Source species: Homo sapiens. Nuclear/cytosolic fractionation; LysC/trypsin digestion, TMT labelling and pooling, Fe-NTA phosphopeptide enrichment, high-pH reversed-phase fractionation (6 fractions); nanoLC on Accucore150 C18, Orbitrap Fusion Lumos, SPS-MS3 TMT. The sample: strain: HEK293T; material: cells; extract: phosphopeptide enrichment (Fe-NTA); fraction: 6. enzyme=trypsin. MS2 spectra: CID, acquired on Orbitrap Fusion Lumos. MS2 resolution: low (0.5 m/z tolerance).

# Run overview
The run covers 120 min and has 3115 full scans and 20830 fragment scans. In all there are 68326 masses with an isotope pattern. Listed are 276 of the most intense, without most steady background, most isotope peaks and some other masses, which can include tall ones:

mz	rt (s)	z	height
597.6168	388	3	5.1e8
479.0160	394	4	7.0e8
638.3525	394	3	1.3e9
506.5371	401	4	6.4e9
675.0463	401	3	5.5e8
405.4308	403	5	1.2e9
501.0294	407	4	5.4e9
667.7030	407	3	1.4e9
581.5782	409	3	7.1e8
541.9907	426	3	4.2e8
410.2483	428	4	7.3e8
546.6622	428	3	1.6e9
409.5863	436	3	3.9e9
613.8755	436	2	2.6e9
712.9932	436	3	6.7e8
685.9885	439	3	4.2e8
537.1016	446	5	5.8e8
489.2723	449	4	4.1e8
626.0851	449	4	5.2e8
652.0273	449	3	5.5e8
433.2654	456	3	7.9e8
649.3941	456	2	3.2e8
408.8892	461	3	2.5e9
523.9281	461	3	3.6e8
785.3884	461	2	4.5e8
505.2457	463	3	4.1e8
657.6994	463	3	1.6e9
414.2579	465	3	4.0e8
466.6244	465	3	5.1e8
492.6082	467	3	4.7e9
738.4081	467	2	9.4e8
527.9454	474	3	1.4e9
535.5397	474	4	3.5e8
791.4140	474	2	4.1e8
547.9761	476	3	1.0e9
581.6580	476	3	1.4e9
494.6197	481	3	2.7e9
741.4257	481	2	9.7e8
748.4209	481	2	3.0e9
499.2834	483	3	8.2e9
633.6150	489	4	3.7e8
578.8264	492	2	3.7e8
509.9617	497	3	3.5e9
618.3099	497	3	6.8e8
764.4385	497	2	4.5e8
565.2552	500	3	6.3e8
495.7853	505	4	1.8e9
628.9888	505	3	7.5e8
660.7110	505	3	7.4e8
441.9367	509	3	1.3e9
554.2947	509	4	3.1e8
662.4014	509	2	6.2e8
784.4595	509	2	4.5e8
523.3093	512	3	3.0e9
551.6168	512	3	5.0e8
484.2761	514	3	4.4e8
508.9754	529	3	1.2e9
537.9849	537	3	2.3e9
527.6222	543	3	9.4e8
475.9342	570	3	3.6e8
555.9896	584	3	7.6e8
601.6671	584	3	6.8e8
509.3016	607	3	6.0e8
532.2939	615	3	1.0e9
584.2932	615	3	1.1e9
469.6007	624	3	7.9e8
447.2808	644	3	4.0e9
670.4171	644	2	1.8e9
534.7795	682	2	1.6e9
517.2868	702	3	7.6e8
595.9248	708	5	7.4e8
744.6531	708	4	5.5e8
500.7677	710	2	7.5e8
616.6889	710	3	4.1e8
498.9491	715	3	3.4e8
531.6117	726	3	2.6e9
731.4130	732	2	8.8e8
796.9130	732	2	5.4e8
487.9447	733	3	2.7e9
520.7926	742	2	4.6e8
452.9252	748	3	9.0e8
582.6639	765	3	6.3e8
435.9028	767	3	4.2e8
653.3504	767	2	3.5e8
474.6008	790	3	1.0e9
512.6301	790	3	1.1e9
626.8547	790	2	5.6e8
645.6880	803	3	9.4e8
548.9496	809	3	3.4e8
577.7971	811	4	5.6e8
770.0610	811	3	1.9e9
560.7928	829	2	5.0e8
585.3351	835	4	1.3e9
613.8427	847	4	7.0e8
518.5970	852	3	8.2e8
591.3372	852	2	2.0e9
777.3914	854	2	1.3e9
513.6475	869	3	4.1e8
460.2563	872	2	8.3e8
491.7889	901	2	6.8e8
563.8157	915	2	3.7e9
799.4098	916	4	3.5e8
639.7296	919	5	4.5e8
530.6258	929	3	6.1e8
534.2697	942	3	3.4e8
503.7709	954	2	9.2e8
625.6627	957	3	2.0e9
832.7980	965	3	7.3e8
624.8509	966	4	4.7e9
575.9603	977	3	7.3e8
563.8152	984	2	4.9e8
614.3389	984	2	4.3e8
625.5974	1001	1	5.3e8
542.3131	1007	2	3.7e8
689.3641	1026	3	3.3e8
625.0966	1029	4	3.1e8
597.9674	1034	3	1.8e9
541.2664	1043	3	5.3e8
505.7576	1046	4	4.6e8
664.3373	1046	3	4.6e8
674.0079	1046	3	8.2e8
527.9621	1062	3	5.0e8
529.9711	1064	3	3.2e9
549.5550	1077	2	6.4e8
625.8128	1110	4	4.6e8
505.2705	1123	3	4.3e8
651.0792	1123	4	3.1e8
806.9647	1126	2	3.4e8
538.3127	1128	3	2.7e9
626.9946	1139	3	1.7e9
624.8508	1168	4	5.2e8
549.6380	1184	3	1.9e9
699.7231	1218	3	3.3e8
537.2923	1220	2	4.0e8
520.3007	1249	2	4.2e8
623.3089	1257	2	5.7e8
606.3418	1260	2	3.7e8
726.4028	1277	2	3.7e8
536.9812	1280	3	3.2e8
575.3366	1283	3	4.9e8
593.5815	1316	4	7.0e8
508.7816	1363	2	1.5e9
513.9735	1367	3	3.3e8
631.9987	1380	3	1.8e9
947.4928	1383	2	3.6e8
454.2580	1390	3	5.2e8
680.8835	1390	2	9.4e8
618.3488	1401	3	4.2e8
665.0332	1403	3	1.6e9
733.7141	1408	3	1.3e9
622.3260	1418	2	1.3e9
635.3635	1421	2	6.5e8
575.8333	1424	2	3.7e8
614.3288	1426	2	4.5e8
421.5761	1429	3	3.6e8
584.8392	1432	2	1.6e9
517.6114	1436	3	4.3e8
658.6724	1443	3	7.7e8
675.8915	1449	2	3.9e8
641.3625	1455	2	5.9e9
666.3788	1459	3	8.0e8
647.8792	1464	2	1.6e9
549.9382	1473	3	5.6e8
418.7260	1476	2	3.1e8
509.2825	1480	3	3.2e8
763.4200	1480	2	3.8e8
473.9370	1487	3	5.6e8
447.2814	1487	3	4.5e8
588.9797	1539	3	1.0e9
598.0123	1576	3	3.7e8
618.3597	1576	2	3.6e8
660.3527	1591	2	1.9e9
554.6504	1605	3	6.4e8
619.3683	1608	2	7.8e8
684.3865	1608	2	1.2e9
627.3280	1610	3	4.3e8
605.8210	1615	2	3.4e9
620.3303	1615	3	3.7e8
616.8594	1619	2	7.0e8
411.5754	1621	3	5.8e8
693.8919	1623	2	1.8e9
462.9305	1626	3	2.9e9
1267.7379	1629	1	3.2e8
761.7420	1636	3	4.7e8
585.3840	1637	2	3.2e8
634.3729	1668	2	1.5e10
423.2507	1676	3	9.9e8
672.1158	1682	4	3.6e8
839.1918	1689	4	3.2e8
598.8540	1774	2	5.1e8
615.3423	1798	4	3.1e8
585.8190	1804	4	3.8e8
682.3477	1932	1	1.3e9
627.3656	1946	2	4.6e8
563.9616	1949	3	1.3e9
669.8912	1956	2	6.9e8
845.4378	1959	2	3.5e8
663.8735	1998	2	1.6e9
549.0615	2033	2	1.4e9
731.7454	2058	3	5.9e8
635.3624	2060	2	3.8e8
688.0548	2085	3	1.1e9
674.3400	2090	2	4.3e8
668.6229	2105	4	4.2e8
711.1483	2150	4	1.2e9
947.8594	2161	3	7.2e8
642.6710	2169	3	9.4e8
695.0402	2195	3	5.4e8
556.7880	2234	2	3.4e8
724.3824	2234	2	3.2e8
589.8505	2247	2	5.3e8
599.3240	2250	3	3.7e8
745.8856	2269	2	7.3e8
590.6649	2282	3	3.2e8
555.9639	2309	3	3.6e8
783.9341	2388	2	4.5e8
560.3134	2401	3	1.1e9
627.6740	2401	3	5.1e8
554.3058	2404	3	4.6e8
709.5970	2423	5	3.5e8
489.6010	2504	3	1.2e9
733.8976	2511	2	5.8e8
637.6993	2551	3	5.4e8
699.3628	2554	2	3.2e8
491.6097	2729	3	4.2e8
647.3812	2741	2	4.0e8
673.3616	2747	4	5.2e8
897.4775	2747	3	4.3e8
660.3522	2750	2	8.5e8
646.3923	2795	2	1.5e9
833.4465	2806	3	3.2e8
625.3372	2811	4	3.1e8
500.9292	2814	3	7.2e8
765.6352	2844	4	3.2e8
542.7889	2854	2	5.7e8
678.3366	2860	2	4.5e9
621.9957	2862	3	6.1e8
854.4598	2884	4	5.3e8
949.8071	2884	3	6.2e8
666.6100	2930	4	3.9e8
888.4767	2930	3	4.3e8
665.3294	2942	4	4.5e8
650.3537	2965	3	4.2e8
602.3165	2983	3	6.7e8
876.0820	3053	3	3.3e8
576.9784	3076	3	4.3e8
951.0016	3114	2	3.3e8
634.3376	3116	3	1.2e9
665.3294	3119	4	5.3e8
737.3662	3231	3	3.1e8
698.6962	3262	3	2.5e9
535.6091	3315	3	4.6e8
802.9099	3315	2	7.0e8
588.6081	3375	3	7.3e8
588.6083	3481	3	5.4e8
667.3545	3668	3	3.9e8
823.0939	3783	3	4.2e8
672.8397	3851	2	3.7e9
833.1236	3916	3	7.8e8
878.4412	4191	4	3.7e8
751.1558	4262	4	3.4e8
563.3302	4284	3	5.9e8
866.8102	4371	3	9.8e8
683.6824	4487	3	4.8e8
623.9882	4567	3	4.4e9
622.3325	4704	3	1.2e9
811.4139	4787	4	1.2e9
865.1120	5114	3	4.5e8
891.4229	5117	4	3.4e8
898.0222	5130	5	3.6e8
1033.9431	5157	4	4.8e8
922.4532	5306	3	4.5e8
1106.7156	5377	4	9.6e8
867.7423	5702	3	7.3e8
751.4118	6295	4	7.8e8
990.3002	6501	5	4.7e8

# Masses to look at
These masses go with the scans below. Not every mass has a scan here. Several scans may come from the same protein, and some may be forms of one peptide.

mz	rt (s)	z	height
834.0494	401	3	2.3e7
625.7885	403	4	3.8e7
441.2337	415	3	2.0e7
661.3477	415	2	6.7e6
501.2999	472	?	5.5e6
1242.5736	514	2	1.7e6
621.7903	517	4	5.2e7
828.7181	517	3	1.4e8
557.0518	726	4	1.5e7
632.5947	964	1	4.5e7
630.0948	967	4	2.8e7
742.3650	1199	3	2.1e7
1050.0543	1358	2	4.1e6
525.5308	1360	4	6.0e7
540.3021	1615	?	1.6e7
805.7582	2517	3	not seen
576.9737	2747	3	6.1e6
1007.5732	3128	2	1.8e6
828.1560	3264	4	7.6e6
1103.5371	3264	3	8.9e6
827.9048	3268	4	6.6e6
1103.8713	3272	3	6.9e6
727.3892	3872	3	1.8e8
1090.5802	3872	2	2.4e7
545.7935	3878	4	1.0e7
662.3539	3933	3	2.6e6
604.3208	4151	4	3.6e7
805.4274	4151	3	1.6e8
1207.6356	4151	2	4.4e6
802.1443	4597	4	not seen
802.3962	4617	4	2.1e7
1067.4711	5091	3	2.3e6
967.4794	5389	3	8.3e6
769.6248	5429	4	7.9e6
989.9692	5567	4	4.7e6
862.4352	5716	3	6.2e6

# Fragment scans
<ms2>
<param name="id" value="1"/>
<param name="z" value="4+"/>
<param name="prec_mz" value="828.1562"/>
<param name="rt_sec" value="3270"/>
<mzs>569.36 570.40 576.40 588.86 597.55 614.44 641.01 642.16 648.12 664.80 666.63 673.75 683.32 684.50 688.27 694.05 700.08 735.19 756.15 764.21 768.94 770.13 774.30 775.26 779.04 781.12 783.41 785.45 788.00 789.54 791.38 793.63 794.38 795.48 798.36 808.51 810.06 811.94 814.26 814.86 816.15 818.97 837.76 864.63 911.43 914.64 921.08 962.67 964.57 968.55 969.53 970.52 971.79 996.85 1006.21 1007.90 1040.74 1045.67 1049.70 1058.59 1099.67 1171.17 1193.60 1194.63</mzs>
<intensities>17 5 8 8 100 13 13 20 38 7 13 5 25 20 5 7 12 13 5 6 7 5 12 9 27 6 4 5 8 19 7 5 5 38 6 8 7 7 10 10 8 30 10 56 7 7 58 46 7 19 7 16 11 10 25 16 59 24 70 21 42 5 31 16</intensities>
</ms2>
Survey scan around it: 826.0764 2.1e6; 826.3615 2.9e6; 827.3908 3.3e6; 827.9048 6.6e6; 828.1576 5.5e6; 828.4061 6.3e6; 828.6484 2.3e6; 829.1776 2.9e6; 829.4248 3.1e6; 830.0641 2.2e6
First choice: [TMT6plex]-QPPGTQQSHSS[Phospho]PGEITSSPQGLDNPALLR selected as M+1
Assignment confidence: tentative
Other candidates: [TMT6plex]-QPPGT[Phospho]QQSHSSPGEITSSPQGLDNPALLR selected as M+1 (doubtful); [TMT6plex]-QPPGTQQS[Phospho]HSSPGEITSSPQGLDNPALLR selected as M+1 (doubtful); [TMT6plex]-QPPGTQQSHS[Phospho]SPGEITSSPQGLDNPALLR selected as M+1 (doubtful)
Source protein: Protein DDI1 homolog 2 (DDI2, Q5TDH0)
Fragment ions (top candidate):
y5	569.36
y6	683.32
y7	798.36
y8	911.43
y9	968.55
y11	1193.60
y11^2	597.55
y12^2	641.01
y14^2	735.19
y15^2	791.38
b14^2	864.63
b15^2	921.08
b16^2	971.79
b18^2	1058.59
b20^2	1171.17
b11-H3PO4^2	673.75
b16-H2O^2	962.67
b18-H2O^2	1049.70
y5 13C	570.40
y9 13C	969.53
y11 13C	1194.63

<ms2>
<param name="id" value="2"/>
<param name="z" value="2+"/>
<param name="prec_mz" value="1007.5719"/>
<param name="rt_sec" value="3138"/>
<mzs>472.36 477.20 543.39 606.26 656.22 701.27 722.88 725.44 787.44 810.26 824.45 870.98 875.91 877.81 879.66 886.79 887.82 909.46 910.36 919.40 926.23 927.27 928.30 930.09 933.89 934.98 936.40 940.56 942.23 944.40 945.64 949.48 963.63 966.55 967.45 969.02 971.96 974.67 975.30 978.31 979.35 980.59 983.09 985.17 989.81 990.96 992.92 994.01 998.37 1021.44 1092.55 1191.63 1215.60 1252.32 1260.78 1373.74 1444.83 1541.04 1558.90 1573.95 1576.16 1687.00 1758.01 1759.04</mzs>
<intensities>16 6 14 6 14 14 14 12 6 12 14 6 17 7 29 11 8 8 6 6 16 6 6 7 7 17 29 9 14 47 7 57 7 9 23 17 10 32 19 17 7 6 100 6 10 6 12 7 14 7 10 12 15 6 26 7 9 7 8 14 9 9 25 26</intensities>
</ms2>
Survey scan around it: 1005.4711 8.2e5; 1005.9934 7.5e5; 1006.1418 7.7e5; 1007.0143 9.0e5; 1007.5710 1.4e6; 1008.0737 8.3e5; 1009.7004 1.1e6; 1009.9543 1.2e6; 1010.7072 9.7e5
First choice: [TMT6plex]-LEALS[Phospho]VK[TMT6plex]EETK[TMT6plex]
Assignment confidence: confident
Source protein: Ran-specific GTPase-activating protein (RANBP1, P43487)
Fragment ions:
y2	477.20
y3	606.26
y5	1092.55
y6	1191.63
b2	472.36
b3	543.39
y7-H3PO4	1260.78
y8-H3PO4	1373.74
y9-H3PO4	1444.83
y10-H3PO4	1573.95
y10-H3PO4^2	787.44
b5-H3PO4	725.44
b6-H3PO4	824.45
b10-H3PO4	1541.04
b4 or b8-H3PO4^2	656.22
precursor-H2O^2	998.37

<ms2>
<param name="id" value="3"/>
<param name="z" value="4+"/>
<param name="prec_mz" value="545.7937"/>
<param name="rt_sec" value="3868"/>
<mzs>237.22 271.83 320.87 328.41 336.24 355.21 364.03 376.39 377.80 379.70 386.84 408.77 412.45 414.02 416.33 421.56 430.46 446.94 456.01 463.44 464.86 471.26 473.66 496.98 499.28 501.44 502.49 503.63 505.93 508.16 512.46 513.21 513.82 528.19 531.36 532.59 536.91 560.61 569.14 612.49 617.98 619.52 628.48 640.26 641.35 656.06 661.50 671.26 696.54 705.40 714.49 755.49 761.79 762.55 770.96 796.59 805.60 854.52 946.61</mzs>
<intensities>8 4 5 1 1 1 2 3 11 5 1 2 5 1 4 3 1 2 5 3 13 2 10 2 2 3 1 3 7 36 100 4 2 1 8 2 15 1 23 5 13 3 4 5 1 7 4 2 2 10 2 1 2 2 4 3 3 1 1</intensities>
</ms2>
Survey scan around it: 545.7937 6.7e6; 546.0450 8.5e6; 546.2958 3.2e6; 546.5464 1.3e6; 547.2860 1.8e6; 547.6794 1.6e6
First choice: [TMT6plex]-SVPGTTSSPLVGDIS[Phospho]PK[TMT6plex]
Assignment confidence: confident
Source protein: Sex comb on midleg-like protein 2 (SCML2, Q9UQR0)
Fragment ions:
y1	376.39
y2^2	237.22
y3	640.26
y9^2	617.98
y10^2	661.50
b2	416.33
b8^2	473.66
b11^2	628.48
b14^2	770.96
y3-H3PO4^2	271.83
y10-H3PO4^2	612.49
y11-H3PO4^2	656.06
b8-H2O^2	464.86
b15-H3PO4^2	805.60
y9-H3PO4^2 or y8^2	569.14
y3 13C	641.35

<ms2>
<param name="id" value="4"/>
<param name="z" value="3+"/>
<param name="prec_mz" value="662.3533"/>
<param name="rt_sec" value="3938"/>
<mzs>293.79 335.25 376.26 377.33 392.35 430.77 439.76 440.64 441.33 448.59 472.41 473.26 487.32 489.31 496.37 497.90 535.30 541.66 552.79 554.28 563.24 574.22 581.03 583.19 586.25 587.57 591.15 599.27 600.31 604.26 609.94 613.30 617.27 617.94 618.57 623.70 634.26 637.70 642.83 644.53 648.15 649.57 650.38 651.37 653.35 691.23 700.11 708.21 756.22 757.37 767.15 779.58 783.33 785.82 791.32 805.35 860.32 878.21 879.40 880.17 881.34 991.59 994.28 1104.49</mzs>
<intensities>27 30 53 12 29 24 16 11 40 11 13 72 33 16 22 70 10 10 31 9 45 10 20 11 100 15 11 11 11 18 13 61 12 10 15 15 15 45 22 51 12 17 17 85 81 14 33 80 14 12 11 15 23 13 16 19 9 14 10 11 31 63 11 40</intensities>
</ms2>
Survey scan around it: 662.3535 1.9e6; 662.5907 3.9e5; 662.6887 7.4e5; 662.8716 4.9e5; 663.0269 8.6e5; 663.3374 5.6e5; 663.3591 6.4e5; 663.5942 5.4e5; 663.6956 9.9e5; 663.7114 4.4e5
First choice: [TMT6plex]-DQFGNSIINT[Phospho]PLK[TMT6plex]
Assignment confidence: confident
Source protein: Sentrin-specific protease 6 (SENP6, Q9GZR1)
Fragment ions:
y1	376.26
y2	489.31
y3	586.25
y3^2	293.79
y5	881.34
y5^2	441.33
y6^2	497.90
y7^2	554.28
b2	473.26
b5	791.32
b6	878.21
b6^2	439.76
b7	991.59
b7^2	496.37
b8	1104.49
b8^2	552.79
b9^2	609.94
b12^2	805.35
y5-H3PO4	783.33
b6-H2O^2	430.77
b7-H2O^2	487.32
b10-H3PO4^2	651.37
b11-H3PO4^2 or b10^2	700.11
y1 13C	377.33
b6 13C	879.40

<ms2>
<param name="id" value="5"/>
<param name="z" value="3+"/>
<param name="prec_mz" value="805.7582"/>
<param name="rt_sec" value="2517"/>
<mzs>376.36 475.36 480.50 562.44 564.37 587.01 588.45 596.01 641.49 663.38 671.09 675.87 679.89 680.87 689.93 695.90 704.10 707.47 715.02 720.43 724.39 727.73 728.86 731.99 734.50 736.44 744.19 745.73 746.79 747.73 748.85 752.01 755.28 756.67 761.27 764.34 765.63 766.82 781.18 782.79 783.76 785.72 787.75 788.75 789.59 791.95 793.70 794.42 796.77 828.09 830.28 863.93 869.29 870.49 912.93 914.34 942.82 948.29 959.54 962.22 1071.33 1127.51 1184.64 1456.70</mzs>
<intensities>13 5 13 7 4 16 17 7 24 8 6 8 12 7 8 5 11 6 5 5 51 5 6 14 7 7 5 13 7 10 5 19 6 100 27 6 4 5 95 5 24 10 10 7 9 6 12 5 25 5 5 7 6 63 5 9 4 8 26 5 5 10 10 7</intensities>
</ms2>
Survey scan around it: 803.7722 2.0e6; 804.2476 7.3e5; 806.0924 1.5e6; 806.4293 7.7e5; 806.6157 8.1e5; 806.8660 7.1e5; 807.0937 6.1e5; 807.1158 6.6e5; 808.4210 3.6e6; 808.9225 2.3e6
First choice: [TMT6plex]-TSGLPANPS[Phospho]PGPAPQATSVK[TMT6plex]
Assignment confidence: confident
Source protein: KAT8 regulatory NSL complex subunit 3 (KANSL3, Q9P2N6)
Fragment ions:
y1	376.36
y3	562.44
y4	663.38
y5	734.50
y7	959.54
y7^2	480.50
y9	1127.51
y9^2	564.37
y10	1184.64
y11^2	641.49
y16^2	914.34
b4	588.45
b6	756.67
b7	870.49
b13	1456.70
y12-H3PO4^2	675.87
b11-H3PO4^2	596.01
b13-H3PO4^2	679.89
b16-H3PO4^2	828.09
y13-H3PO4^2 or y12^2	724.39

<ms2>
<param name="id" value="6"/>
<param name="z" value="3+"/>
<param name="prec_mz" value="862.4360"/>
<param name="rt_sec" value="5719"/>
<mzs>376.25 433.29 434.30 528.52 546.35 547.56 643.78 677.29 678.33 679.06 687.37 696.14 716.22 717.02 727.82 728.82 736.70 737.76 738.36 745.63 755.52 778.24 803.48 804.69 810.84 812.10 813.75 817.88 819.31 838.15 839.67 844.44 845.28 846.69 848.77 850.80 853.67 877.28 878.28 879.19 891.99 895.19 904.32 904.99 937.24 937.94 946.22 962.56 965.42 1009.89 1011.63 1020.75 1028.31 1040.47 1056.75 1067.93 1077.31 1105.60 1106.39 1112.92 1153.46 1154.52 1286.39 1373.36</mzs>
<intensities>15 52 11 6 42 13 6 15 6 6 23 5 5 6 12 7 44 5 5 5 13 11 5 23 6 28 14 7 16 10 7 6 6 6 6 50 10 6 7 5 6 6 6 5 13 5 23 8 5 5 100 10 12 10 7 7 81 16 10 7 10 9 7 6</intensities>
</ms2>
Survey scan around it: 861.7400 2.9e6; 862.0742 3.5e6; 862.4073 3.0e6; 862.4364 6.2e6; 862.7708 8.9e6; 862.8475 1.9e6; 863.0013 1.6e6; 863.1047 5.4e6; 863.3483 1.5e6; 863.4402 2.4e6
First choice: [TMT6plex]-VGDSQNPLLS[Phospho]DGDLSTMIGK[TMT6plex]
Assignment confidence: leaning
Other candidates: [TMT6plex]-VGDSQNPLLSDGDLS[Phospho]TMIGK[TMT6plex] (doubtful)
Source protein: Transcription initiation factor IIB (GTF2B, Q00403)
Fragment ions (top candidate):
y1	376.25
y2	433.29
y3	546.35
y4	677.29
y5	778.24
y11^2	717.02
y14^2	878.28
b5	716.22
b8	1040.47
b9	1153.46
b13^2	804.69
b15^2	904.32
b17^2	1020.75
b18^2	1077.31
b19^2	1105.60
b13-H3PO4^2	755.52
b14-H3PO4^2	812.10
b17-H2O^2	1011.63
b18-H3PO4^2	1028.31
b18-H2O^2	1067.93
y2 13C	434.30
y4 13C	678.33
b9 13C	1154.52

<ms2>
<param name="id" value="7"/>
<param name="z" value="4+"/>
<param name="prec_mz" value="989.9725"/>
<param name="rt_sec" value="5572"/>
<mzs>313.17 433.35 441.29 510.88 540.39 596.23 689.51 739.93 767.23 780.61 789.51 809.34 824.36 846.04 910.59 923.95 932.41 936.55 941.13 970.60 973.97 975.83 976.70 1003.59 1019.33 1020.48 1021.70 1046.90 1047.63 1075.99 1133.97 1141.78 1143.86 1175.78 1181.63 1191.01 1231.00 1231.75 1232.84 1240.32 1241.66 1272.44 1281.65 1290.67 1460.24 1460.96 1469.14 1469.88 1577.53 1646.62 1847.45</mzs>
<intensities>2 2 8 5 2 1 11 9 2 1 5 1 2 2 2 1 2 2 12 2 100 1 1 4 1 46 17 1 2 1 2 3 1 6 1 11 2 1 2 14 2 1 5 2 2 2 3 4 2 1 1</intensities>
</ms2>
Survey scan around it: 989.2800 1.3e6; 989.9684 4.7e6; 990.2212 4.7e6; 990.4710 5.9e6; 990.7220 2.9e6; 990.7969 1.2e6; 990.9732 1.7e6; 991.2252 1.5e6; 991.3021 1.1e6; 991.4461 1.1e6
First choice: [TMT6plex]-FFTTGS[Phospho]DSESES[Phospho]SLSGEELVTK[TMT6plex]PVGGNYGK[TMT6plex]
Assignment confidence: doubtful
Other candidates: [TMT6plex]-FFTTGS[Phospho]DSESESS[Phospho]LSGEELVTK[TMT6plex]PVGGNYGK[TMT6plex] (doubtful); [TMT6plex]-FFTT[Phospho]GSDSESES[Phospho]SLSGEELVTK[TMT6plex]PVGGNYGK[TMT6plex] (doubtful); [TMT6plex]-FFTT[Phospho]GSDSESESS[Phospho]LSGEELVTK[TMT6plex]PVGGNYGK[TMT6plex] (doubtful)
Source protein: Eukaryotic translation initiation factor 3 subunit C-like protein (EIF3CL, B5ME19) (or a close relative), if the peptide is right
Fragment ions (top candidate):
y6	824.36
y8	1020.48
y8^2	510.88
y9^2	689.51
y10^2	739.93
y11^2	789.51
b20^2	1240.32
b21^2	1290.67
b19-H3PO4^2	1141.78
b22-H2O^2	1460.24

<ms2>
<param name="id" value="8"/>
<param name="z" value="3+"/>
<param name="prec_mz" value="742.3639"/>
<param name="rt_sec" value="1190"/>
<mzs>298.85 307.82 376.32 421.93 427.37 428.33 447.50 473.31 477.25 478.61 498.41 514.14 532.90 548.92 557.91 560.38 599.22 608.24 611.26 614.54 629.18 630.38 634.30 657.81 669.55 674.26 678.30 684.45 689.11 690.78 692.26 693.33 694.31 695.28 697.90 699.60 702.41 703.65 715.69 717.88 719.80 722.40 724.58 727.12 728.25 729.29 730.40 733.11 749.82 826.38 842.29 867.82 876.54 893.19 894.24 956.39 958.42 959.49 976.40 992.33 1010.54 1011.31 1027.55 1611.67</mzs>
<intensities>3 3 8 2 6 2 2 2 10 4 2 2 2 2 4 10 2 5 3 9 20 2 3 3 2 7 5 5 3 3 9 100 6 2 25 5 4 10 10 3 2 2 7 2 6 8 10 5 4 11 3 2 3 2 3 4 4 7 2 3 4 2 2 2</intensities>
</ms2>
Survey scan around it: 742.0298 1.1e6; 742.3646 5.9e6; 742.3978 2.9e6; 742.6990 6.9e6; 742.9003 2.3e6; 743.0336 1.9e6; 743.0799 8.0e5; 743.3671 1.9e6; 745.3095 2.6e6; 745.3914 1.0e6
First choice: [TMT6plex]-ENSS[Phospho]PSVTSANLDHTK[TMT6plex]
Assignment confidence: fairly confident
Source protein: Cyclin-K (CCNK, O75909)
Fragment ions:
y1	376.32
y2	477.25
y3	614.54
y3^2	307.82
y4	729.29
y6	956.39
y7	1027.55
y8^2	557.91
y10^2	657.81
b2	473.31
b3	560.38
b4	727.12
b11^2	692.26
b13	1611.67
y11-NH3^2	693.33
b4-H3PO4	629.18
b14-H3PO4^2	826.38
b15-H3PO4^2	876.54
b4-H3PO4 13C	630.38

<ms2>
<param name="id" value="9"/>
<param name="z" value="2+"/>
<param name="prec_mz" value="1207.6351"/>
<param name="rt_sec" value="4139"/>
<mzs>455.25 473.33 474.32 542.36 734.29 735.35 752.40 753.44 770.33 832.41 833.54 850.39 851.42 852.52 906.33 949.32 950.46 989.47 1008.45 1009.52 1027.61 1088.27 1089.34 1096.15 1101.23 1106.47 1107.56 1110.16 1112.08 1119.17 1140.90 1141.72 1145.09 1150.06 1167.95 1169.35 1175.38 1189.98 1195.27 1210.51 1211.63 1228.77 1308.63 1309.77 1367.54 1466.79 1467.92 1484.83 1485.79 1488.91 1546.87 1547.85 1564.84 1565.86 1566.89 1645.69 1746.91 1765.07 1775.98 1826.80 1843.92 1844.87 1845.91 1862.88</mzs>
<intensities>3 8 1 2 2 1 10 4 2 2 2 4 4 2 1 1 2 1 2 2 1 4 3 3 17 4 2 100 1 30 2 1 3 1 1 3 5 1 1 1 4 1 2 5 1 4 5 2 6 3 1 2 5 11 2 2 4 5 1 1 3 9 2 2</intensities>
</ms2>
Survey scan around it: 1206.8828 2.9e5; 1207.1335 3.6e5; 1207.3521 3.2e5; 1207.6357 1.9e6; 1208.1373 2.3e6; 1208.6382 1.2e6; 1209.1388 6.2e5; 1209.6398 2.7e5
First choice: [TMT6plex]-RS[Phospho]PQQTVPYVVPLS[Phospho]PK[TMT6plex]
Assignment confidence: fairly confident
Source protein: Sex comb on midleg-like protein 2 (SCML2, Q9UQR0)
Fragment ions:
y2	473.33
y4	753.44
y5	850.39
y8	1211.63
y9	1308.63
y13	1765.07
b7	1106.47
b11	1564.84
y3-H3PO4	542.36
y5-H3PO4	752.40
y5-H2O	832.41
y10-H3PO4	1309.77
y14-NH3	1844.87
b2-H3PO4	455.25
b11-H3PO4	1466.79
b11-NH3	1547.85
b14-H3PO4	1843.92
y2 13C	474.32
b7 13C	1107.56
y14-NH3 13C	1845.91

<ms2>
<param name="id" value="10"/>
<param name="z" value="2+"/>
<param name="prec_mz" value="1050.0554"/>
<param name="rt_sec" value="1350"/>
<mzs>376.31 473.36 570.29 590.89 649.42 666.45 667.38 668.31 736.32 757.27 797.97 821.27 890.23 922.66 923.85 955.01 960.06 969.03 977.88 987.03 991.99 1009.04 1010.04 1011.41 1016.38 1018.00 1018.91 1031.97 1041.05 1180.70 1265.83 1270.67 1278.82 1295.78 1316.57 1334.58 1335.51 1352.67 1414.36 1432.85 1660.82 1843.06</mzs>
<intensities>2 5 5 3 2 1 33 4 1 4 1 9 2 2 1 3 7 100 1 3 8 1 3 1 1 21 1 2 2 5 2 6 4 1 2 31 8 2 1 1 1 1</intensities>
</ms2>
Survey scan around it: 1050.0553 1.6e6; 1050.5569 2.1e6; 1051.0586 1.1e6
First choice: [TMT6plex]-LSM[Oxidation]EDSK[TMT6plex]S[Phospho]PPPK[TMT6plex]
Assignment confidence: confident
Source protein: Regulation of nuclear pre-mRNA domain-containing protein 1B (RPRD1B, Q9NQG5)
Fragment ions:
y1	376.31
y2	473.36
y3	570.29
y4	667.38
y7	1278.82
b5	821.27
y4-H2O	649.42
y5-H3PO4	736.32
y7-H3PO4	1180.70
y7-H3PO4^2	590.89
y8-H3PO4	1295.78
b8-H3PO4	1334.58
y4 13C	668.31
b8-H3PO4 13C	1335.51

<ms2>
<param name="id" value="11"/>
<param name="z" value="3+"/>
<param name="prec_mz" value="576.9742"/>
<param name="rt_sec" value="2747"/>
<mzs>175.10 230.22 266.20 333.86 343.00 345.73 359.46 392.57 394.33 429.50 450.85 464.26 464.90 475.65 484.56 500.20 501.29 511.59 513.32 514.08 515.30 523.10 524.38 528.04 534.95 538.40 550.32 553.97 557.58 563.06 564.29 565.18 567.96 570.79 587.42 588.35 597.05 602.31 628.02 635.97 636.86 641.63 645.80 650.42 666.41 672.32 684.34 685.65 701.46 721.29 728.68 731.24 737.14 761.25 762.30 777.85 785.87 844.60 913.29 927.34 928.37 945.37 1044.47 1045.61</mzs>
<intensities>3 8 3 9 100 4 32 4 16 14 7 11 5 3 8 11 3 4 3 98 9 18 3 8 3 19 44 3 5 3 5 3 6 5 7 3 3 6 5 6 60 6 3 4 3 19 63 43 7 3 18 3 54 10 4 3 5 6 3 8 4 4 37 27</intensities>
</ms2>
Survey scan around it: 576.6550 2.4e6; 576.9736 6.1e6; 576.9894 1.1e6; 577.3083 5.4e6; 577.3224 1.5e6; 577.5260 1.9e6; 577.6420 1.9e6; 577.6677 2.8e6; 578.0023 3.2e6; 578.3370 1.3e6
First choice: unassigned

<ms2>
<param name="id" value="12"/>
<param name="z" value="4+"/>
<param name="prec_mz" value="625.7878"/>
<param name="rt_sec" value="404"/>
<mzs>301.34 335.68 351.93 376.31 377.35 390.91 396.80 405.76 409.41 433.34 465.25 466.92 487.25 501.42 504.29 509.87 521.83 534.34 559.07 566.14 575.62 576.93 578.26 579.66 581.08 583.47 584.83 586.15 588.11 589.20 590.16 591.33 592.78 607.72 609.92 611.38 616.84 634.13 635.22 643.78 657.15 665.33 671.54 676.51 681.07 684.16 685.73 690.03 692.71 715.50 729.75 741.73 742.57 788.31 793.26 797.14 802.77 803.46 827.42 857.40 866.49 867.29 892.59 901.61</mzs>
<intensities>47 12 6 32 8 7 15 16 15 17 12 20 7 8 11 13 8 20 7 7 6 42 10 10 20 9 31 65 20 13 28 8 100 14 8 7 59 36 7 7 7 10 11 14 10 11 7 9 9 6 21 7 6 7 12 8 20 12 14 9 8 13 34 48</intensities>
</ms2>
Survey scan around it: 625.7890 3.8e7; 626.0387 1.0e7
First choice: [TMT6plex]-TESSPSEASQHSM[Oxidation]QS[Phospho]PQK[TMT6plex]
Assignment confidence: confident
Source protein: Sex comb on midleg-like protein 2 (SCML2, Q9UQR0)
Fragment ions:
y1	376.31
y2	504.29
y3^2	301.34
y10^2	741.73
b11^2	685.73
b13^2	802.77
y2-NH3	487.25
y3-H2O	583.47
b15-H3PO4^2	901.61
y1 13C	377.35

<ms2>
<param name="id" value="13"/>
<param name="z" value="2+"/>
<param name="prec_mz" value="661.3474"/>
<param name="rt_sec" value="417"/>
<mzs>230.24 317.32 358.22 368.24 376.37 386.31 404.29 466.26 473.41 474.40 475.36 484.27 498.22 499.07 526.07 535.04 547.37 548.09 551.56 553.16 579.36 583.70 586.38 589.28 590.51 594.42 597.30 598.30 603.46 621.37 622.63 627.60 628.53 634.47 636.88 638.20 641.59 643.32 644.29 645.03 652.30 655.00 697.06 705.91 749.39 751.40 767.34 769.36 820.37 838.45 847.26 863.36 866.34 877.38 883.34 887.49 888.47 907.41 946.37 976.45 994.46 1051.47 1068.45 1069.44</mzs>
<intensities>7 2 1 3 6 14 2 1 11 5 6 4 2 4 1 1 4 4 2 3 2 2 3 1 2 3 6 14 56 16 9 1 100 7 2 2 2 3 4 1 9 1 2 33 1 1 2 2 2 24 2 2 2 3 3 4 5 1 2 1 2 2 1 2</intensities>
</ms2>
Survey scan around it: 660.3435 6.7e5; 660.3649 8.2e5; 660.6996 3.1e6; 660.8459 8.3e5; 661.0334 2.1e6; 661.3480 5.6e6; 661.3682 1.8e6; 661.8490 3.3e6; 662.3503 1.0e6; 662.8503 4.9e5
First choice: [TMT6plex]-SS[Phospho]PHEVK[TMT6plex]
Assignment confidence: fairly confident
Source protein: Sex comb on midleg-like protein 2 (SCML2, Q9UQR0)
Fragment ions:
y1	376.37
y2	475.36
y5	838.45
b2	484.27
b6	946.37
y3-H2O	586.38
b2-H3PO4	386.31
b5-H3PO4	749.39
a3	553.16
precursor-H2O^2	652.30

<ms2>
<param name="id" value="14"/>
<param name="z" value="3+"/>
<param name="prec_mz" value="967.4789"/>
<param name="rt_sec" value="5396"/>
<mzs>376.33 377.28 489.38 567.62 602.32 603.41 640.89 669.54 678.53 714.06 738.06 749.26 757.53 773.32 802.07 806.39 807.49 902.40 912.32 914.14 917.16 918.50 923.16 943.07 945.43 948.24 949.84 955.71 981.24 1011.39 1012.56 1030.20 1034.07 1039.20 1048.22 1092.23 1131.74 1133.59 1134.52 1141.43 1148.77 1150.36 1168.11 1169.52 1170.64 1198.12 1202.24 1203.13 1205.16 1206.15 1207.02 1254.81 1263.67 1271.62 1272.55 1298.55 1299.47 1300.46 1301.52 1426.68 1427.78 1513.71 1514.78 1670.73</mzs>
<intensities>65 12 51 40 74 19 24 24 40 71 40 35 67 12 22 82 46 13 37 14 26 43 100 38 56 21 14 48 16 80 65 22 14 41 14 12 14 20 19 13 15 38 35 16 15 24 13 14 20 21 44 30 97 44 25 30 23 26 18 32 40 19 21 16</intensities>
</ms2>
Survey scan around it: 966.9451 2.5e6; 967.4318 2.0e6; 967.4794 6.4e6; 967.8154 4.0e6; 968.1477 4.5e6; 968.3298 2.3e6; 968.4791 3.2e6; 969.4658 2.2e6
First choice: [TMT6plex]-YVEQYVGTEGASSS[Phospho]PTEGFLLK[TMT6plex]
Assignment confidence: leaning
Other candidates: [TMT6plex]-YVEQYVGTEGASS[Phospho]SPTEGFLLK[TMT6plex] (doubtful)
Source protein: Paired amphipathic helix protein Sin3b (SIN3B, O75182)
Fragment ions (top candidate):
y1	376.33
y2	489.38
y3	602.32
y5	806.39
y8	1133.59
y9	1300.46
y11^2	738.06
y12^2	773.32
y13^2	802.07
y15^2	917.16
y16^2	945.43
y20^2	1205.16
y21^2	1254.81
b4	749.26
b5	912.32
b6	1011.39
b8	1169.52
b9	1298.55
b11	1426.68
b11^2	714.06
b12	1513.71
b12^2	757.53
b17^2	1048.22
b19^2	1150.36
b20^2	1207.02
y1 13C	377.28
y3 13C	603.41
y5 13C	807.49
b6 13C	1012.56
b9 13C	1299.47
y9 13C	1301.52
b12 13C	1514.78

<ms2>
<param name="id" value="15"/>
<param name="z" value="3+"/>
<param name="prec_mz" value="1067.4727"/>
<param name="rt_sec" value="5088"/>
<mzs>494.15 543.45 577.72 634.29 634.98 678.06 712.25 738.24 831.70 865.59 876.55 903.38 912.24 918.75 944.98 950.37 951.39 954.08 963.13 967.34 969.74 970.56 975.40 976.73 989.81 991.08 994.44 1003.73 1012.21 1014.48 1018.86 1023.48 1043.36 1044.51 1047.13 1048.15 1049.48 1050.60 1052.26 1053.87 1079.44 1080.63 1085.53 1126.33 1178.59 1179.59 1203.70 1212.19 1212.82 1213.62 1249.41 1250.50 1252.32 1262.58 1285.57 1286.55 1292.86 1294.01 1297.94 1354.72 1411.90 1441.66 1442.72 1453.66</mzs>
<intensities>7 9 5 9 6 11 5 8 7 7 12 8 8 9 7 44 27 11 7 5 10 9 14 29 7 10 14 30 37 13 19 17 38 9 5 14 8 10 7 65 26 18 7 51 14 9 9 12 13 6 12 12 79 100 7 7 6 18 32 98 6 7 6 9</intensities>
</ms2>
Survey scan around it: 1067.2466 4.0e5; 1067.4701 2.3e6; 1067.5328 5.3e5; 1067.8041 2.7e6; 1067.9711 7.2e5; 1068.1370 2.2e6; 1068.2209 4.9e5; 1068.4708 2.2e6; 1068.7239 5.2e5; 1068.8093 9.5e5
First choice: [TMT6plex]-EHNSMWAS[Phospho]LSSPDAEAVEPDFSSIER
Assignment confidence: tentative
Other candidates: [TMT6plex]-EHNSMWASLSS[Phospho]PDAEAVEPDFSSIER (doubtful); [TMT6plex]-EHNSMWASLS[Phospho]SPDAEAVEPDFSSIER (doubtful)
Source protein: Inverted formin-2 (INF2, Q27J81)
Fragment ions (top candidate):
y6	738.24
y8	950.37
y9	1079.44
y10	1178.59
y11	1249.41
y15^2	831.70
y17^2	918.75
y18^2	975.40
b6	1014.48
b7	1085.53
b7^2	543.45
b13^2	876.55
b14^2	912.24
b15^2	976.73
b16^2	1012.21
b18^2	1126.33
y19-H2O^2	1049.48
y22-H3PO4^2	1203.70
b8-H3PO4^2	577.72
b9-H3PO4^2	634.29
b10-H3PO4	1354.72
b10-H3PO4^2	678.06
b11-H3PO4	1441.66
b15-H2O^2	967.34
b16-H3PO4^2	963.13
b8 or y22^2	1252.32
y8 13C	951.39
y9 13C	1080.63
y10 13C	1179.59
b11-H3PO4 13C	1442.72

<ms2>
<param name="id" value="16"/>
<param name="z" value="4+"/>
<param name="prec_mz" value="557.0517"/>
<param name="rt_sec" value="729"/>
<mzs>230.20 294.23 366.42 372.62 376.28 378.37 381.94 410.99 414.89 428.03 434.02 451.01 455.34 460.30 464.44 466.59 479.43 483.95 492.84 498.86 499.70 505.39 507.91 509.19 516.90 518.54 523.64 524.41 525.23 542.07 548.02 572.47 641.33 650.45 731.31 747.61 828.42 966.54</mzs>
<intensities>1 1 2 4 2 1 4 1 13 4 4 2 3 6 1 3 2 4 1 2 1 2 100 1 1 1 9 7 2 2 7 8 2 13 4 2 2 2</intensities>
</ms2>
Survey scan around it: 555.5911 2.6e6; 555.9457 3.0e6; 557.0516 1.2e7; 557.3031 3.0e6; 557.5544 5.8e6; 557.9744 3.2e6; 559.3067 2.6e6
First choice: [TMT6plex]-K[TMT6plex]PAPGPHSS[Phospho]PPEEK[TMT6plex]
Assignment confidence: fairly confident
Other candidates: [TMT6plex]-K[TMT6plex]PAPGPHS[Phospho]SPPEEK[TMT6plex] (doubtful)
Source protein: Paired amphipathic helix protein Sin3b (SIN3B, O75182)
Fragment ions (top candidate):
y4	731.31
y4^2	366.42
y5^2	414.89
b5^2	455.34
b7^2	572.47
b11-H3PO4^2	747.61
b9-H3PO4^2 or y9-NH3^2	650.45

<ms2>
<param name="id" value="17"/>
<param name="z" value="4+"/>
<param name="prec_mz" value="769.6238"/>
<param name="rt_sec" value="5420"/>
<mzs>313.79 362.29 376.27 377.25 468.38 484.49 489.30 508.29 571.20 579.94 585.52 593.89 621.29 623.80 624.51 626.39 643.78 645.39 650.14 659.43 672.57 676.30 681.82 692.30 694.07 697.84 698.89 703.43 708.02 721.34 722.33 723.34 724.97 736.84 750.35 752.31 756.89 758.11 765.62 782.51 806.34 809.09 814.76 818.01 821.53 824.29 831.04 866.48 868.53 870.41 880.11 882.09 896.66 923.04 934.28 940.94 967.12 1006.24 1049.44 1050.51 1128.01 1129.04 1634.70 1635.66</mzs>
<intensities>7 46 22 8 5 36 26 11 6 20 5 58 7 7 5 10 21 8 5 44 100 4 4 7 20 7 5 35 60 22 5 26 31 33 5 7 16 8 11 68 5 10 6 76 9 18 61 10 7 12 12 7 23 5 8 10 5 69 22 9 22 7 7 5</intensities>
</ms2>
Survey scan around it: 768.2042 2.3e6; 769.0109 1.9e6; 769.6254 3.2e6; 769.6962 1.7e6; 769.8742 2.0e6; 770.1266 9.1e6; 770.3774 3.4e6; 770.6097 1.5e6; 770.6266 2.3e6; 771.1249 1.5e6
First choice: [TMT6plex]-YDLANQDHMMDAPPLS[Phospho]PFPHIK[TMT6plex]
Assignment confidence: confident
Source protein: Retinoblastoma-like protein 1 (RBL1, P28749)
Fragment ions:
y1	376.27
y2	489.30
y3	626.39
y3^2	313.79
y4	723.34
y4^2	362.29
y5	870.41
y6^2	484.49
y10^2	721.34
y11^2	756.89
y12^2	814.76
y13^2	880.11
y15^3	676.30
b2	508.29
b3	621.29
b4	692.30
b5	806.34
b6	934.28
b7	1049.44
b8^2	593.89
b9^2	659.43
b10^2	724.97
b11^2	782.51
b12	1634.70
b12^2	818.01
b13^2	866.48
y9-H3PO4^2	623.80
y11-H3PO4^2	708.02
y13-H3PO4^2	831.04
y14-H3PO4^2	896.66
y15-H3PO4^3	643.78
y20-H3PO4^3	824.29
b12-H2O^2	809.09
b16-H3PO4^2	1006.24
b18-H3PO4^2	1128.01
y10-H3PO4^2 or y9^2	672.57
y1 13C	377.25
b7 13C	1050.51
b12 13C	1635.66

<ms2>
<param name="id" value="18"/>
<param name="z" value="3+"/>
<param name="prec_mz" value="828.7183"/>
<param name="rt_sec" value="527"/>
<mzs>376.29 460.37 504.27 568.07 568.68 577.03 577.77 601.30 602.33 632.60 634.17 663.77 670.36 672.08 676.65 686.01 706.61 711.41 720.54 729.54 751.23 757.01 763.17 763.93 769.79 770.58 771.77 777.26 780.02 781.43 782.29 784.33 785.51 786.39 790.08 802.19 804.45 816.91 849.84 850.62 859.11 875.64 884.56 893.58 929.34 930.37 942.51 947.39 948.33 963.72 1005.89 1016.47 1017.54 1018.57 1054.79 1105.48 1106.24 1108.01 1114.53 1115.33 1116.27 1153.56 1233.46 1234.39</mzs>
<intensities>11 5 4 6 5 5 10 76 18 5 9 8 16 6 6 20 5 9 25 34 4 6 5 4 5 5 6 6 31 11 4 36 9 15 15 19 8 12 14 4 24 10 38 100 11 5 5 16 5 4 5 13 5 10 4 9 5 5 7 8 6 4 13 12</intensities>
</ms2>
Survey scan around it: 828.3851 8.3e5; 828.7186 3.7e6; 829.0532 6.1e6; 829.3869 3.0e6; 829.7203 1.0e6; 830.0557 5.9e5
Compared with scan 12, this peptide measures about 15.99 Da lighter. Recurring here: that scan's b11^2, y1 and y2.
First choice: [TMT6plex]-TESSPSEASQHSMQS[Phospho]PQK[TMT6plex]
Assignment confidence: confident
Source protein: Sex comb on midleg-like protein 2 (SCML2, Q9UQR0)
Fragment ions:
y1	376.29
y2	504.27
y3	601.30
y7	1114.53
b2	460.37
b4	634.17
b7	947.39
b8	1018.57
b9	1105.48
b10	1233.46
b11^2	686.01
b12^2	729.54
b14^2	859.11
y4-H3PO4	670.36
y4-NH3	751.23
y7-H3PO4	1016.47
y8-H3PO4	1153.56
b14-H2O^2	849.84
b15-H3PO4^2	893.58
b17-H3PO4^2	1005.89
y11-H3PO4^2 or b12-H2O^2	720.54
b7-H2O or y6-H3PO4	929.34
y3 13C	602.33
b7 13C	948.33
y7-H3PO4 13C	1017.54
b10 13C	1234.39

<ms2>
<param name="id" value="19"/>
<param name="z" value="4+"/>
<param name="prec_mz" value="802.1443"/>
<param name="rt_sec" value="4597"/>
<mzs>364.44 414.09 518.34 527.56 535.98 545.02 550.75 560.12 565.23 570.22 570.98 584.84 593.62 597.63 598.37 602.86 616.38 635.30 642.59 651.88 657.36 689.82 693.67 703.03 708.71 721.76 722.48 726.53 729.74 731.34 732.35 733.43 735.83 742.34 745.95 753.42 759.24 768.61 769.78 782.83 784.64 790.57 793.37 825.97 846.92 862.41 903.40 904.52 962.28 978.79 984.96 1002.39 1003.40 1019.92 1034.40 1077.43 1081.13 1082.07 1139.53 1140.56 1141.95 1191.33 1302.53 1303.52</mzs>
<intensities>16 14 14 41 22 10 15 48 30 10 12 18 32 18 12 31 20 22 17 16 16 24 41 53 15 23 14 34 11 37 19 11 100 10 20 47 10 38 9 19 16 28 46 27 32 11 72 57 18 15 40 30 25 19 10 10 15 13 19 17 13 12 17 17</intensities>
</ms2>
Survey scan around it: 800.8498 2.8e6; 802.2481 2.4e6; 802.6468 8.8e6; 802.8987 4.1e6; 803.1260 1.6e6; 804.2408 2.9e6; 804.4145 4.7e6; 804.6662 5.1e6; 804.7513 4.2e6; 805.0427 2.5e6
First choice: [TMT6plex]-AK[TMT6plex]S[Phospho]VEDDAEGHLIYHVGDWLQER
Assignment confidence: confident
Source protein: Dual specificity protein kinase CLK2 (CLK2, P49760)
Fragment ions:
y5	731.34
y7	903.40
y8	1002.39
y9	1139.53
y9^2	570.22
y10	1302.53
y10^2	651.88
y11^2	708.71
y14^2	862.41
y17^2	1019.92
y18^2	1077.43
y19^2	1141.95
y20^2	1191.33
b6^2	584.84
b9^2	742.34
b11^3	560.12
b14^2	1034.40
b14^3	689.82
b16^3	768.61
b18^3	825.97
b3-H3PO4^2	364.44
b6-H3PO4^2	535.98
b7-H3PO4^2	593.62
b9-H3PO4^2	693.67
b10-H3PO4^2	721.76
b11-H3PO4^2	790.57
b12-H3PO4^2	846.92
b12-H3PO4^3	565.23
b13-H3PO4^3	602.86
b14-H3PO4^2	984.96
b18-H3PO4^3	793.37
y3-H2O or b4-H3PO4^2	414.09
b5^2 or b11-H3PO4^3	527.56
b16-H3PO4^3 or b15^3	735.83
y5 13C	732.35
y8 13C	1003.40
y9 13C	1140.56
y10 13C	1303.52

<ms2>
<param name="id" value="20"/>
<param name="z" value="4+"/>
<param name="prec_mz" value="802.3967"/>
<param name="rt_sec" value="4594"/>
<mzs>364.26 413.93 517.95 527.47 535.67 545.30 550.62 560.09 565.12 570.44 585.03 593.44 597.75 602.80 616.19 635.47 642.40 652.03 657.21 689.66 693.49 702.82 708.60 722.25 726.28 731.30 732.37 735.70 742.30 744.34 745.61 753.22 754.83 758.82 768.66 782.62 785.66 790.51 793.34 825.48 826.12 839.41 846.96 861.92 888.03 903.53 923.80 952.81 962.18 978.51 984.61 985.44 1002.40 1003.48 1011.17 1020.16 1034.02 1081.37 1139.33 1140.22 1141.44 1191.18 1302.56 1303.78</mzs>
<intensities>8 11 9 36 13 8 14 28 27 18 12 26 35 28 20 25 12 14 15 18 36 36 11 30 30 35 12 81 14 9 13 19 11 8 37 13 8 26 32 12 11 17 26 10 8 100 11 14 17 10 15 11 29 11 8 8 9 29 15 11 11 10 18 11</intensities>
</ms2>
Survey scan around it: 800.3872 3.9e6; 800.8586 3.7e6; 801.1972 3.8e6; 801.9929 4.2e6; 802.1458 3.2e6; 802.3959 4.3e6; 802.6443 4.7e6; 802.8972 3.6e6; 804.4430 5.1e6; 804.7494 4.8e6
First choice: [TMT6plex]-AK[TMT6plex]S[Phospho]VEDDAEGHLIYHVGDWLQER selected as M+1
Assignment confidence: confident
Source protein: Dual specificity protein kinase CLK2 (CLK2, P49760)
Fragment ions:
y4	545.30
y5	731.30
y8	1002.40
y9	1139.33
y9^2	570.44
y10	1302.56
y10^2	652.03
y11^2	708.60
y14^2	861.92
y16^2	962.18
y19^2	1141.44
y20^2	1191.18
b3	825.48
b6^2	585.03
b7^2	642.40
b9^2	742.30
b11^2	839.41
b11^3	560.09
b12^3	597.75
b14^2	1034.02
b16^3	768.66
b3-H3PO4^2	364.26
b6-H3PO4^2	535.67
b7-H3PO4^2	593.44
b9-H3PO4^2	693.49
b11-H3PO4^2	790.51
b12-H3PO4^2	846.96
b15-H3PO4^3	702.82
b18-H3PO4^3	793.34
b5^2 or b11-H3PO4^3	527.47
b15^3 or b16-H3PO4^3	735.70
y7 or b13-H3PO4^2	903.53
b13^2 or y16-H2O^2	952.81
y5 13C	732.37
y8 13C	1003.48
y9 13C	1140.22

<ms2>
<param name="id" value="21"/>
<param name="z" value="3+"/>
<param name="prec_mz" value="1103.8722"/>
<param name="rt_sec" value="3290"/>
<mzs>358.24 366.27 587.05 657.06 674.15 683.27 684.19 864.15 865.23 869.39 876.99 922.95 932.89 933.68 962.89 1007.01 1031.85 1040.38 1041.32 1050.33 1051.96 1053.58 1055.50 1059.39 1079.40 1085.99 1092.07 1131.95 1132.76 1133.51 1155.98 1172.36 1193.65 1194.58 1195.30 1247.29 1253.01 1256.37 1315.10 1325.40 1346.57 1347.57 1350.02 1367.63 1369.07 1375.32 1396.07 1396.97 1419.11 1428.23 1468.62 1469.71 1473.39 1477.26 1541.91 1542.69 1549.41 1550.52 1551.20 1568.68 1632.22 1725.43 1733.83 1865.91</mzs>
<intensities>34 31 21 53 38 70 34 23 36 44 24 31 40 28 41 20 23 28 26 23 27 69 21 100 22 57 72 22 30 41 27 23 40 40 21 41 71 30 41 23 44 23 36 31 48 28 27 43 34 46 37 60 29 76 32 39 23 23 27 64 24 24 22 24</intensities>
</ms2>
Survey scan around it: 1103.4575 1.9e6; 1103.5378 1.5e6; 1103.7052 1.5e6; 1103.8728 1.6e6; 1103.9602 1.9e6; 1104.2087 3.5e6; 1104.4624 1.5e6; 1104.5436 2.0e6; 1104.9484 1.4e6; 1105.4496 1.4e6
First choice: [TMT6plex]-QPPGT[Phospho]QQSHSSPGEITSSPQGLDNPALLR selected as M+1
Assignment confidence: tentative
Other candidates: [TMT6plex]-QPPGTQQSHSS[Phospho]PGEITSSPQGLDNPALLR selected as M+1 (doubtful); [TMT6plex]-QPPGTQQS[Phospho]HSSPGEITSSPQGLDNPALLR selected as M+1 (doubtful); [TMT6plex]-QPPGTQQSHS[Phospho]SPGEITSSPQGLDNPALLR selected as M+1 (doubtful)
Source protein: Protein DDI1 homolog 2 (DDI2, Q5TDH0)
Fragment ions (top candidate):
y6	683.27
y11	1193.65
y13	1367.63
y14	1468.62
y18^2	932.89
y22^2	1131.95
b1	358.24
b8	1133.51
b14^2	864.15
b22^2	1256.37
b25^2	1419.11
b9-H3PO4	1172.36
b9-H3PO4^2	587.05
b11-H3PO4	1346.57
y10-NH3 or y21-H2O^2	1079.40
y6 13C	684.19
b11-H3PO4 13C	1347.57

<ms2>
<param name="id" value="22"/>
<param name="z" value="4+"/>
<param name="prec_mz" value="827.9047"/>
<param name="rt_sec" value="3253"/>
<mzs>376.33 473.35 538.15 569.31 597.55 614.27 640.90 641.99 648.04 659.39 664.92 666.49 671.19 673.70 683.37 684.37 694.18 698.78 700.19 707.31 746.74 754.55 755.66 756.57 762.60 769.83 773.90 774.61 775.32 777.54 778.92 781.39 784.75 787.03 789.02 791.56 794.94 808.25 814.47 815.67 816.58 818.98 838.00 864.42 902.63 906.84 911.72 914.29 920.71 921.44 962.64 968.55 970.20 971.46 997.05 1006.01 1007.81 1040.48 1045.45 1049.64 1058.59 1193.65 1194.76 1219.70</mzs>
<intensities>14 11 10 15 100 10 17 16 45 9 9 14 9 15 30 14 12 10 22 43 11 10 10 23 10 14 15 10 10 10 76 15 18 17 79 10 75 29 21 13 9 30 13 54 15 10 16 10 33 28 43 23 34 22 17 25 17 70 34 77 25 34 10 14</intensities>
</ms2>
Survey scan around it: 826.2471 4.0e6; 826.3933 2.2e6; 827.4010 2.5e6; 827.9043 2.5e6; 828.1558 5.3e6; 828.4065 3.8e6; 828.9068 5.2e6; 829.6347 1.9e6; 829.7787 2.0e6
First choice: [TMT6plex]-QPPGTQQSHSS[Phospho]PGEITSSPQGLDNPALLR
Assignment confidence: tentative
Other candidates: [TMT6plex]-QPPGTQQS[Phospho]HSSPGEITSSPQGLDNPALLR (doubtful); [TMT6plex]-QPPGT[Phospho]QQSHSSPGEITSSPQGLDNPALLR (doubtful); [TMT6plex]-QPPGTQQSHS[Phospho]SPGEITSSPQGLDNPALLR (doubtful)
Source protein: Protein DDI1 homolog 2 (DDI2, Q5TDH0)
Fragment ions (top candidate):
y5	569.31
y6	683.37
y9	968.55
y11	1193.65
y11^2	597.55
y12^2	640.90
y15^2	791.56
b14^2	864.42
b15^2	920.71
b16^2	971.46
b18^2	1058.59
y7-NH3	781.39
b16-H2O^2	962.64
b18-H2O^2	1049.64
y6 13C	684.37
y11 13C	1194.76

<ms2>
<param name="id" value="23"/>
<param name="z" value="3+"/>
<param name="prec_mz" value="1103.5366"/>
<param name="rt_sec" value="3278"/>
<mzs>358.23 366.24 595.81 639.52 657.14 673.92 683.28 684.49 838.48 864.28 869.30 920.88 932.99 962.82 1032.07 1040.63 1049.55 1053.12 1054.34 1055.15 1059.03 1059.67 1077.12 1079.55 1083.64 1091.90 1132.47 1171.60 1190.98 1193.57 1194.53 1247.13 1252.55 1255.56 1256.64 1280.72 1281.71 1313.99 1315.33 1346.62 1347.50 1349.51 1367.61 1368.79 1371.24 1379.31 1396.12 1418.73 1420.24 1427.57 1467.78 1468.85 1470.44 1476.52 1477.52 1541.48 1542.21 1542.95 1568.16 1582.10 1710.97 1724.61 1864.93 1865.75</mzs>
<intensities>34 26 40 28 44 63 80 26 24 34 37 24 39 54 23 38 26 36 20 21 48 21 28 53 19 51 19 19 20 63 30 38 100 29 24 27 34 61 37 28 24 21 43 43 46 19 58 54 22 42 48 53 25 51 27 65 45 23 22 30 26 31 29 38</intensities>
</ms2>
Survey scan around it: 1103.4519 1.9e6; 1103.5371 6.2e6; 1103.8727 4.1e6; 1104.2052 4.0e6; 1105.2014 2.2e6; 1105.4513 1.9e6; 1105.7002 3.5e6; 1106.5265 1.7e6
First choice: [TMT6plex]-QPPGTQQSHSS[Phospho]PGEITSSPQGLDNPALLR
Assignment confidence: fairly confident
Other candidates: [TMT6plex]-QPPGTQQSHS[Phospho]SPGEITSSPQGLDNPALLR (doubtful)
Source protein: Protein DDI1 homolog 2 (DDI2, Q5TDH0)
Fragment ions (top candidate):
y6	683.28
y11	1193.57
y12	1280.72
y13	1367.61
y18	1864.93
y18^2	932.99
y20^2	1059.67
y26^2	1379.31
y27^2	1427.57
y28^2	1476.52
b1	358.23
b6	838.48
b9^2	595.81
b10^2	639.52
b12	1541.48
b14^2	864.28
b15^2	920.88
b23^2	1313.99
b28^2	1568.16
b11-H3PO4	1346.62
b11-H3PO4^2	673.92
b18-H2O^2	1049.55
b22-H2O^2	1247.13
b21-NH3^2 or b21-H2O^2	1190.98
y11 13C	1194.53
b11-H3PO4 13C	1347.50
y13 13C	1368.79
y18 13C	1865.75

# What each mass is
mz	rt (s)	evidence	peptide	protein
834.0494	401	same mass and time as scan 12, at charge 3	[TMT6plex]-TESSPSEASQHSM[Oxidation]QS[Phospho]PQK[TMT6plex]	SCML2
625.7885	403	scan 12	[TMT6plex]-TESSPSEASQHSM[Oxidation]QS[Phospho]PQK[TMT6plex]	SCML2
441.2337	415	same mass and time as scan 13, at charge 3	[TMT6plex]-SS[Phospho]PHEVK[TMT6plex]	SCML2
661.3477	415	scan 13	[TMT6plex]-SS[Phospho]PHEVK[TMT6plex]	SCML2
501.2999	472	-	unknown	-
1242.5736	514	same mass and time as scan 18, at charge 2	[TMT6plex]-TESSPSEASQHSMQS[Phospho]PQK[TMT6plex]	SCML2
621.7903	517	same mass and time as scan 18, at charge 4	[TMT6plex]-TESSPSEASQHSMQS[Phospho]PQK[TMT6plex]	SCML2
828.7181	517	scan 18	[TMT6plex]-TESSPSEASQHSMQS[Phospho]PQK[TMT6plex]	SCML2
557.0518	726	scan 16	[TMT6plex]-K[TMT6plex]PAPGPHSS[Phospho]PPEEK[TMT6plex] (site uncertain)	SIN3B
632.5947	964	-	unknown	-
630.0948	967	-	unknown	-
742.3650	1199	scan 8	[TMT6plex]-ENSS[Phospho]PSVTSANLDHTK[TMT6plex]	CCNK
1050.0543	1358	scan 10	[TMT6plex]-LSM[Oxidation]EDSK[TMT6plex]S[Phospho]PPPK[TMT6plex]	RPRD1B
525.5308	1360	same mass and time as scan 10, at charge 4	[TMT6plex]-LSM[Oxidation]EDSK[TMT6plex]S[Phospho]PPPK[TMT6plex]	RPRD1B
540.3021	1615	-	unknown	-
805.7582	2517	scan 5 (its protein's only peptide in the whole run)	[TMT6plex]-TSGLPANPS[Phospho]PGPAPQATSVK[TMT6plex]	KANSL3 (rests on one peptide)
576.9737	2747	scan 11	unknown	-
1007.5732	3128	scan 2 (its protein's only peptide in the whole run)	[TMT6plex]-LEALS[Phospho]VK[TMT6plex]EETK[TMT6plex]	RANBP1 (rests on one peptide)
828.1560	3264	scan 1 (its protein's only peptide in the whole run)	[TMT6plex]-QPPGTQQSHSS[Phospho]PGEITSSPQGLDNPALLR selected as M+1 (site uncertain)	DDI2 (rests on one peptide)
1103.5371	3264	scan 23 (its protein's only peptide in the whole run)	[TMT6plex]-QPPGTQQSHSS[Phospho]PGEITSSPQGLDNPALLR (site uncertain)	DDI2 (rests on one peptide)
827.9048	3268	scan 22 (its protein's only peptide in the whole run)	[TMT6plex]-QPPGTQQSHSS[Phospho]PGEITSSPQGLDNPALLR (site uncertain)	DDI2 (rests on one peptide)
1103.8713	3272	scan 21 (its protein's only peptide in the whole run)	[TMT6plex]-QPPGT[Phospho]QQSHSSPGEITSSPQGLDNPALLR selected as M+1 (site uncertain)	DDI2 (rests on one peptide)
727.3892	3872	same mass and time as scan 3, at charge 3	[TMT6plex]-SVPGTTSSPLVGDIS[Phospho]PK[TMT6plex]	SCML2
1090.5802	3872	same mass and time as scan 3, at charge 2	[TMT6plex]-SVPGTTSSPLVGDIS[Phospho]PK[TMT6plex]	SCML2
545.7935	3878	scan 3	[TMT6plex]-SVPGTTSSPLVGDIS[Phospho]PK[TMT6plex]	SCML2
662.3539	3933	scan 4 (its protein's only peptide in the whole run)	[TMT6plex]-DQFGNSIINT[Phospho]PLK[TMT6plex]	SENP6 (rests on one peptide)
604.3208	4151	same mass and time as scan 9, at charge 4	[TMT6plex]-RS[Phospho]PQQTVPYVVPLS[Phospho]PK[TMT6plex]	SCML2
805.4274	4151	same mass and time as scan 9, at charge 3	[TMT6plex]-RS[Phospho]PQQTVPYVVPLS[Phospho]PK[TMT6plex]	SCML2
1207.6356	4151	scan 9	[TMT6plex]-RS[Phospho]PQQTVPYVVPLS[Phospho]PK[TMT6plex]	SCML2
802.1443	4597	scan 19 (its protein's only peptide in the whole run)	[TMT6plex]-AK[TMT6plex]S[Phospho]VEDDAEGHLIYHVGDWLQER	CLK2 (rests on one peptide)
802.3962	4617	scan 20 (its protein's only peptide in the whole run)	[TMT6plex]-AK[TMT6plex]S[Phospho]VEDDAEGHLIYHVGDWLQER selected as M+1	CLK2 (rests on one peptide)
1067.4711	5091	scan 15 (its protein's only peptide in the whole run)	[TMT6plex]-EHNSMWAS[Phospho]LSSPDAEAVEPDFSSIER (site uncertain)	INF2 (rests on one peptide)
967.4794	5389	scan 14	[TMT6plex]-YVEQYVGTEGASSS[Phospho]PTEGFLLK[TMT6plex] (site uncertain)	SIN3B
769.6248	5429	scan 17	[TMT6plex]-YDLANQDHMMDAPPLS[Phospho]PFPHIK[TMT6plex]	RBL1
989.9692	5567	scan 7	[TMT6plex]-FFTTGS[Phospho]DSESES[Phospho]SLSGEELVTK[TMT6plex]PVGGNYGK[TMT6plex] (only a guess)	EIF3CL (or a close relative), if the peptide is right
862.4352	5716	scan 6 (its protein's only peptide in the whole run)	[TMT6plex]-VGDSQNPLLS[Phospho]DGDLSTMIGK[TMT6plex] (site uncertain)	GTF2B (rests on one peptide)

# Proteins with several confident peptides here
- Scans 3, 9, 12, 13 and 18: 4 peptides of Sex comb on midleg-like protein 2 (SCML2, Q9UQR0). These scans cover residues 253-270, 498-513 and 576-599 of its 700 residues.
- Scans 14 and 16: 2 peptides of Paired amphipathic helix protein Sin3b (SIN3B, O75182). These scans cover residues 732-745 and 990-1011 of its 1162 residues.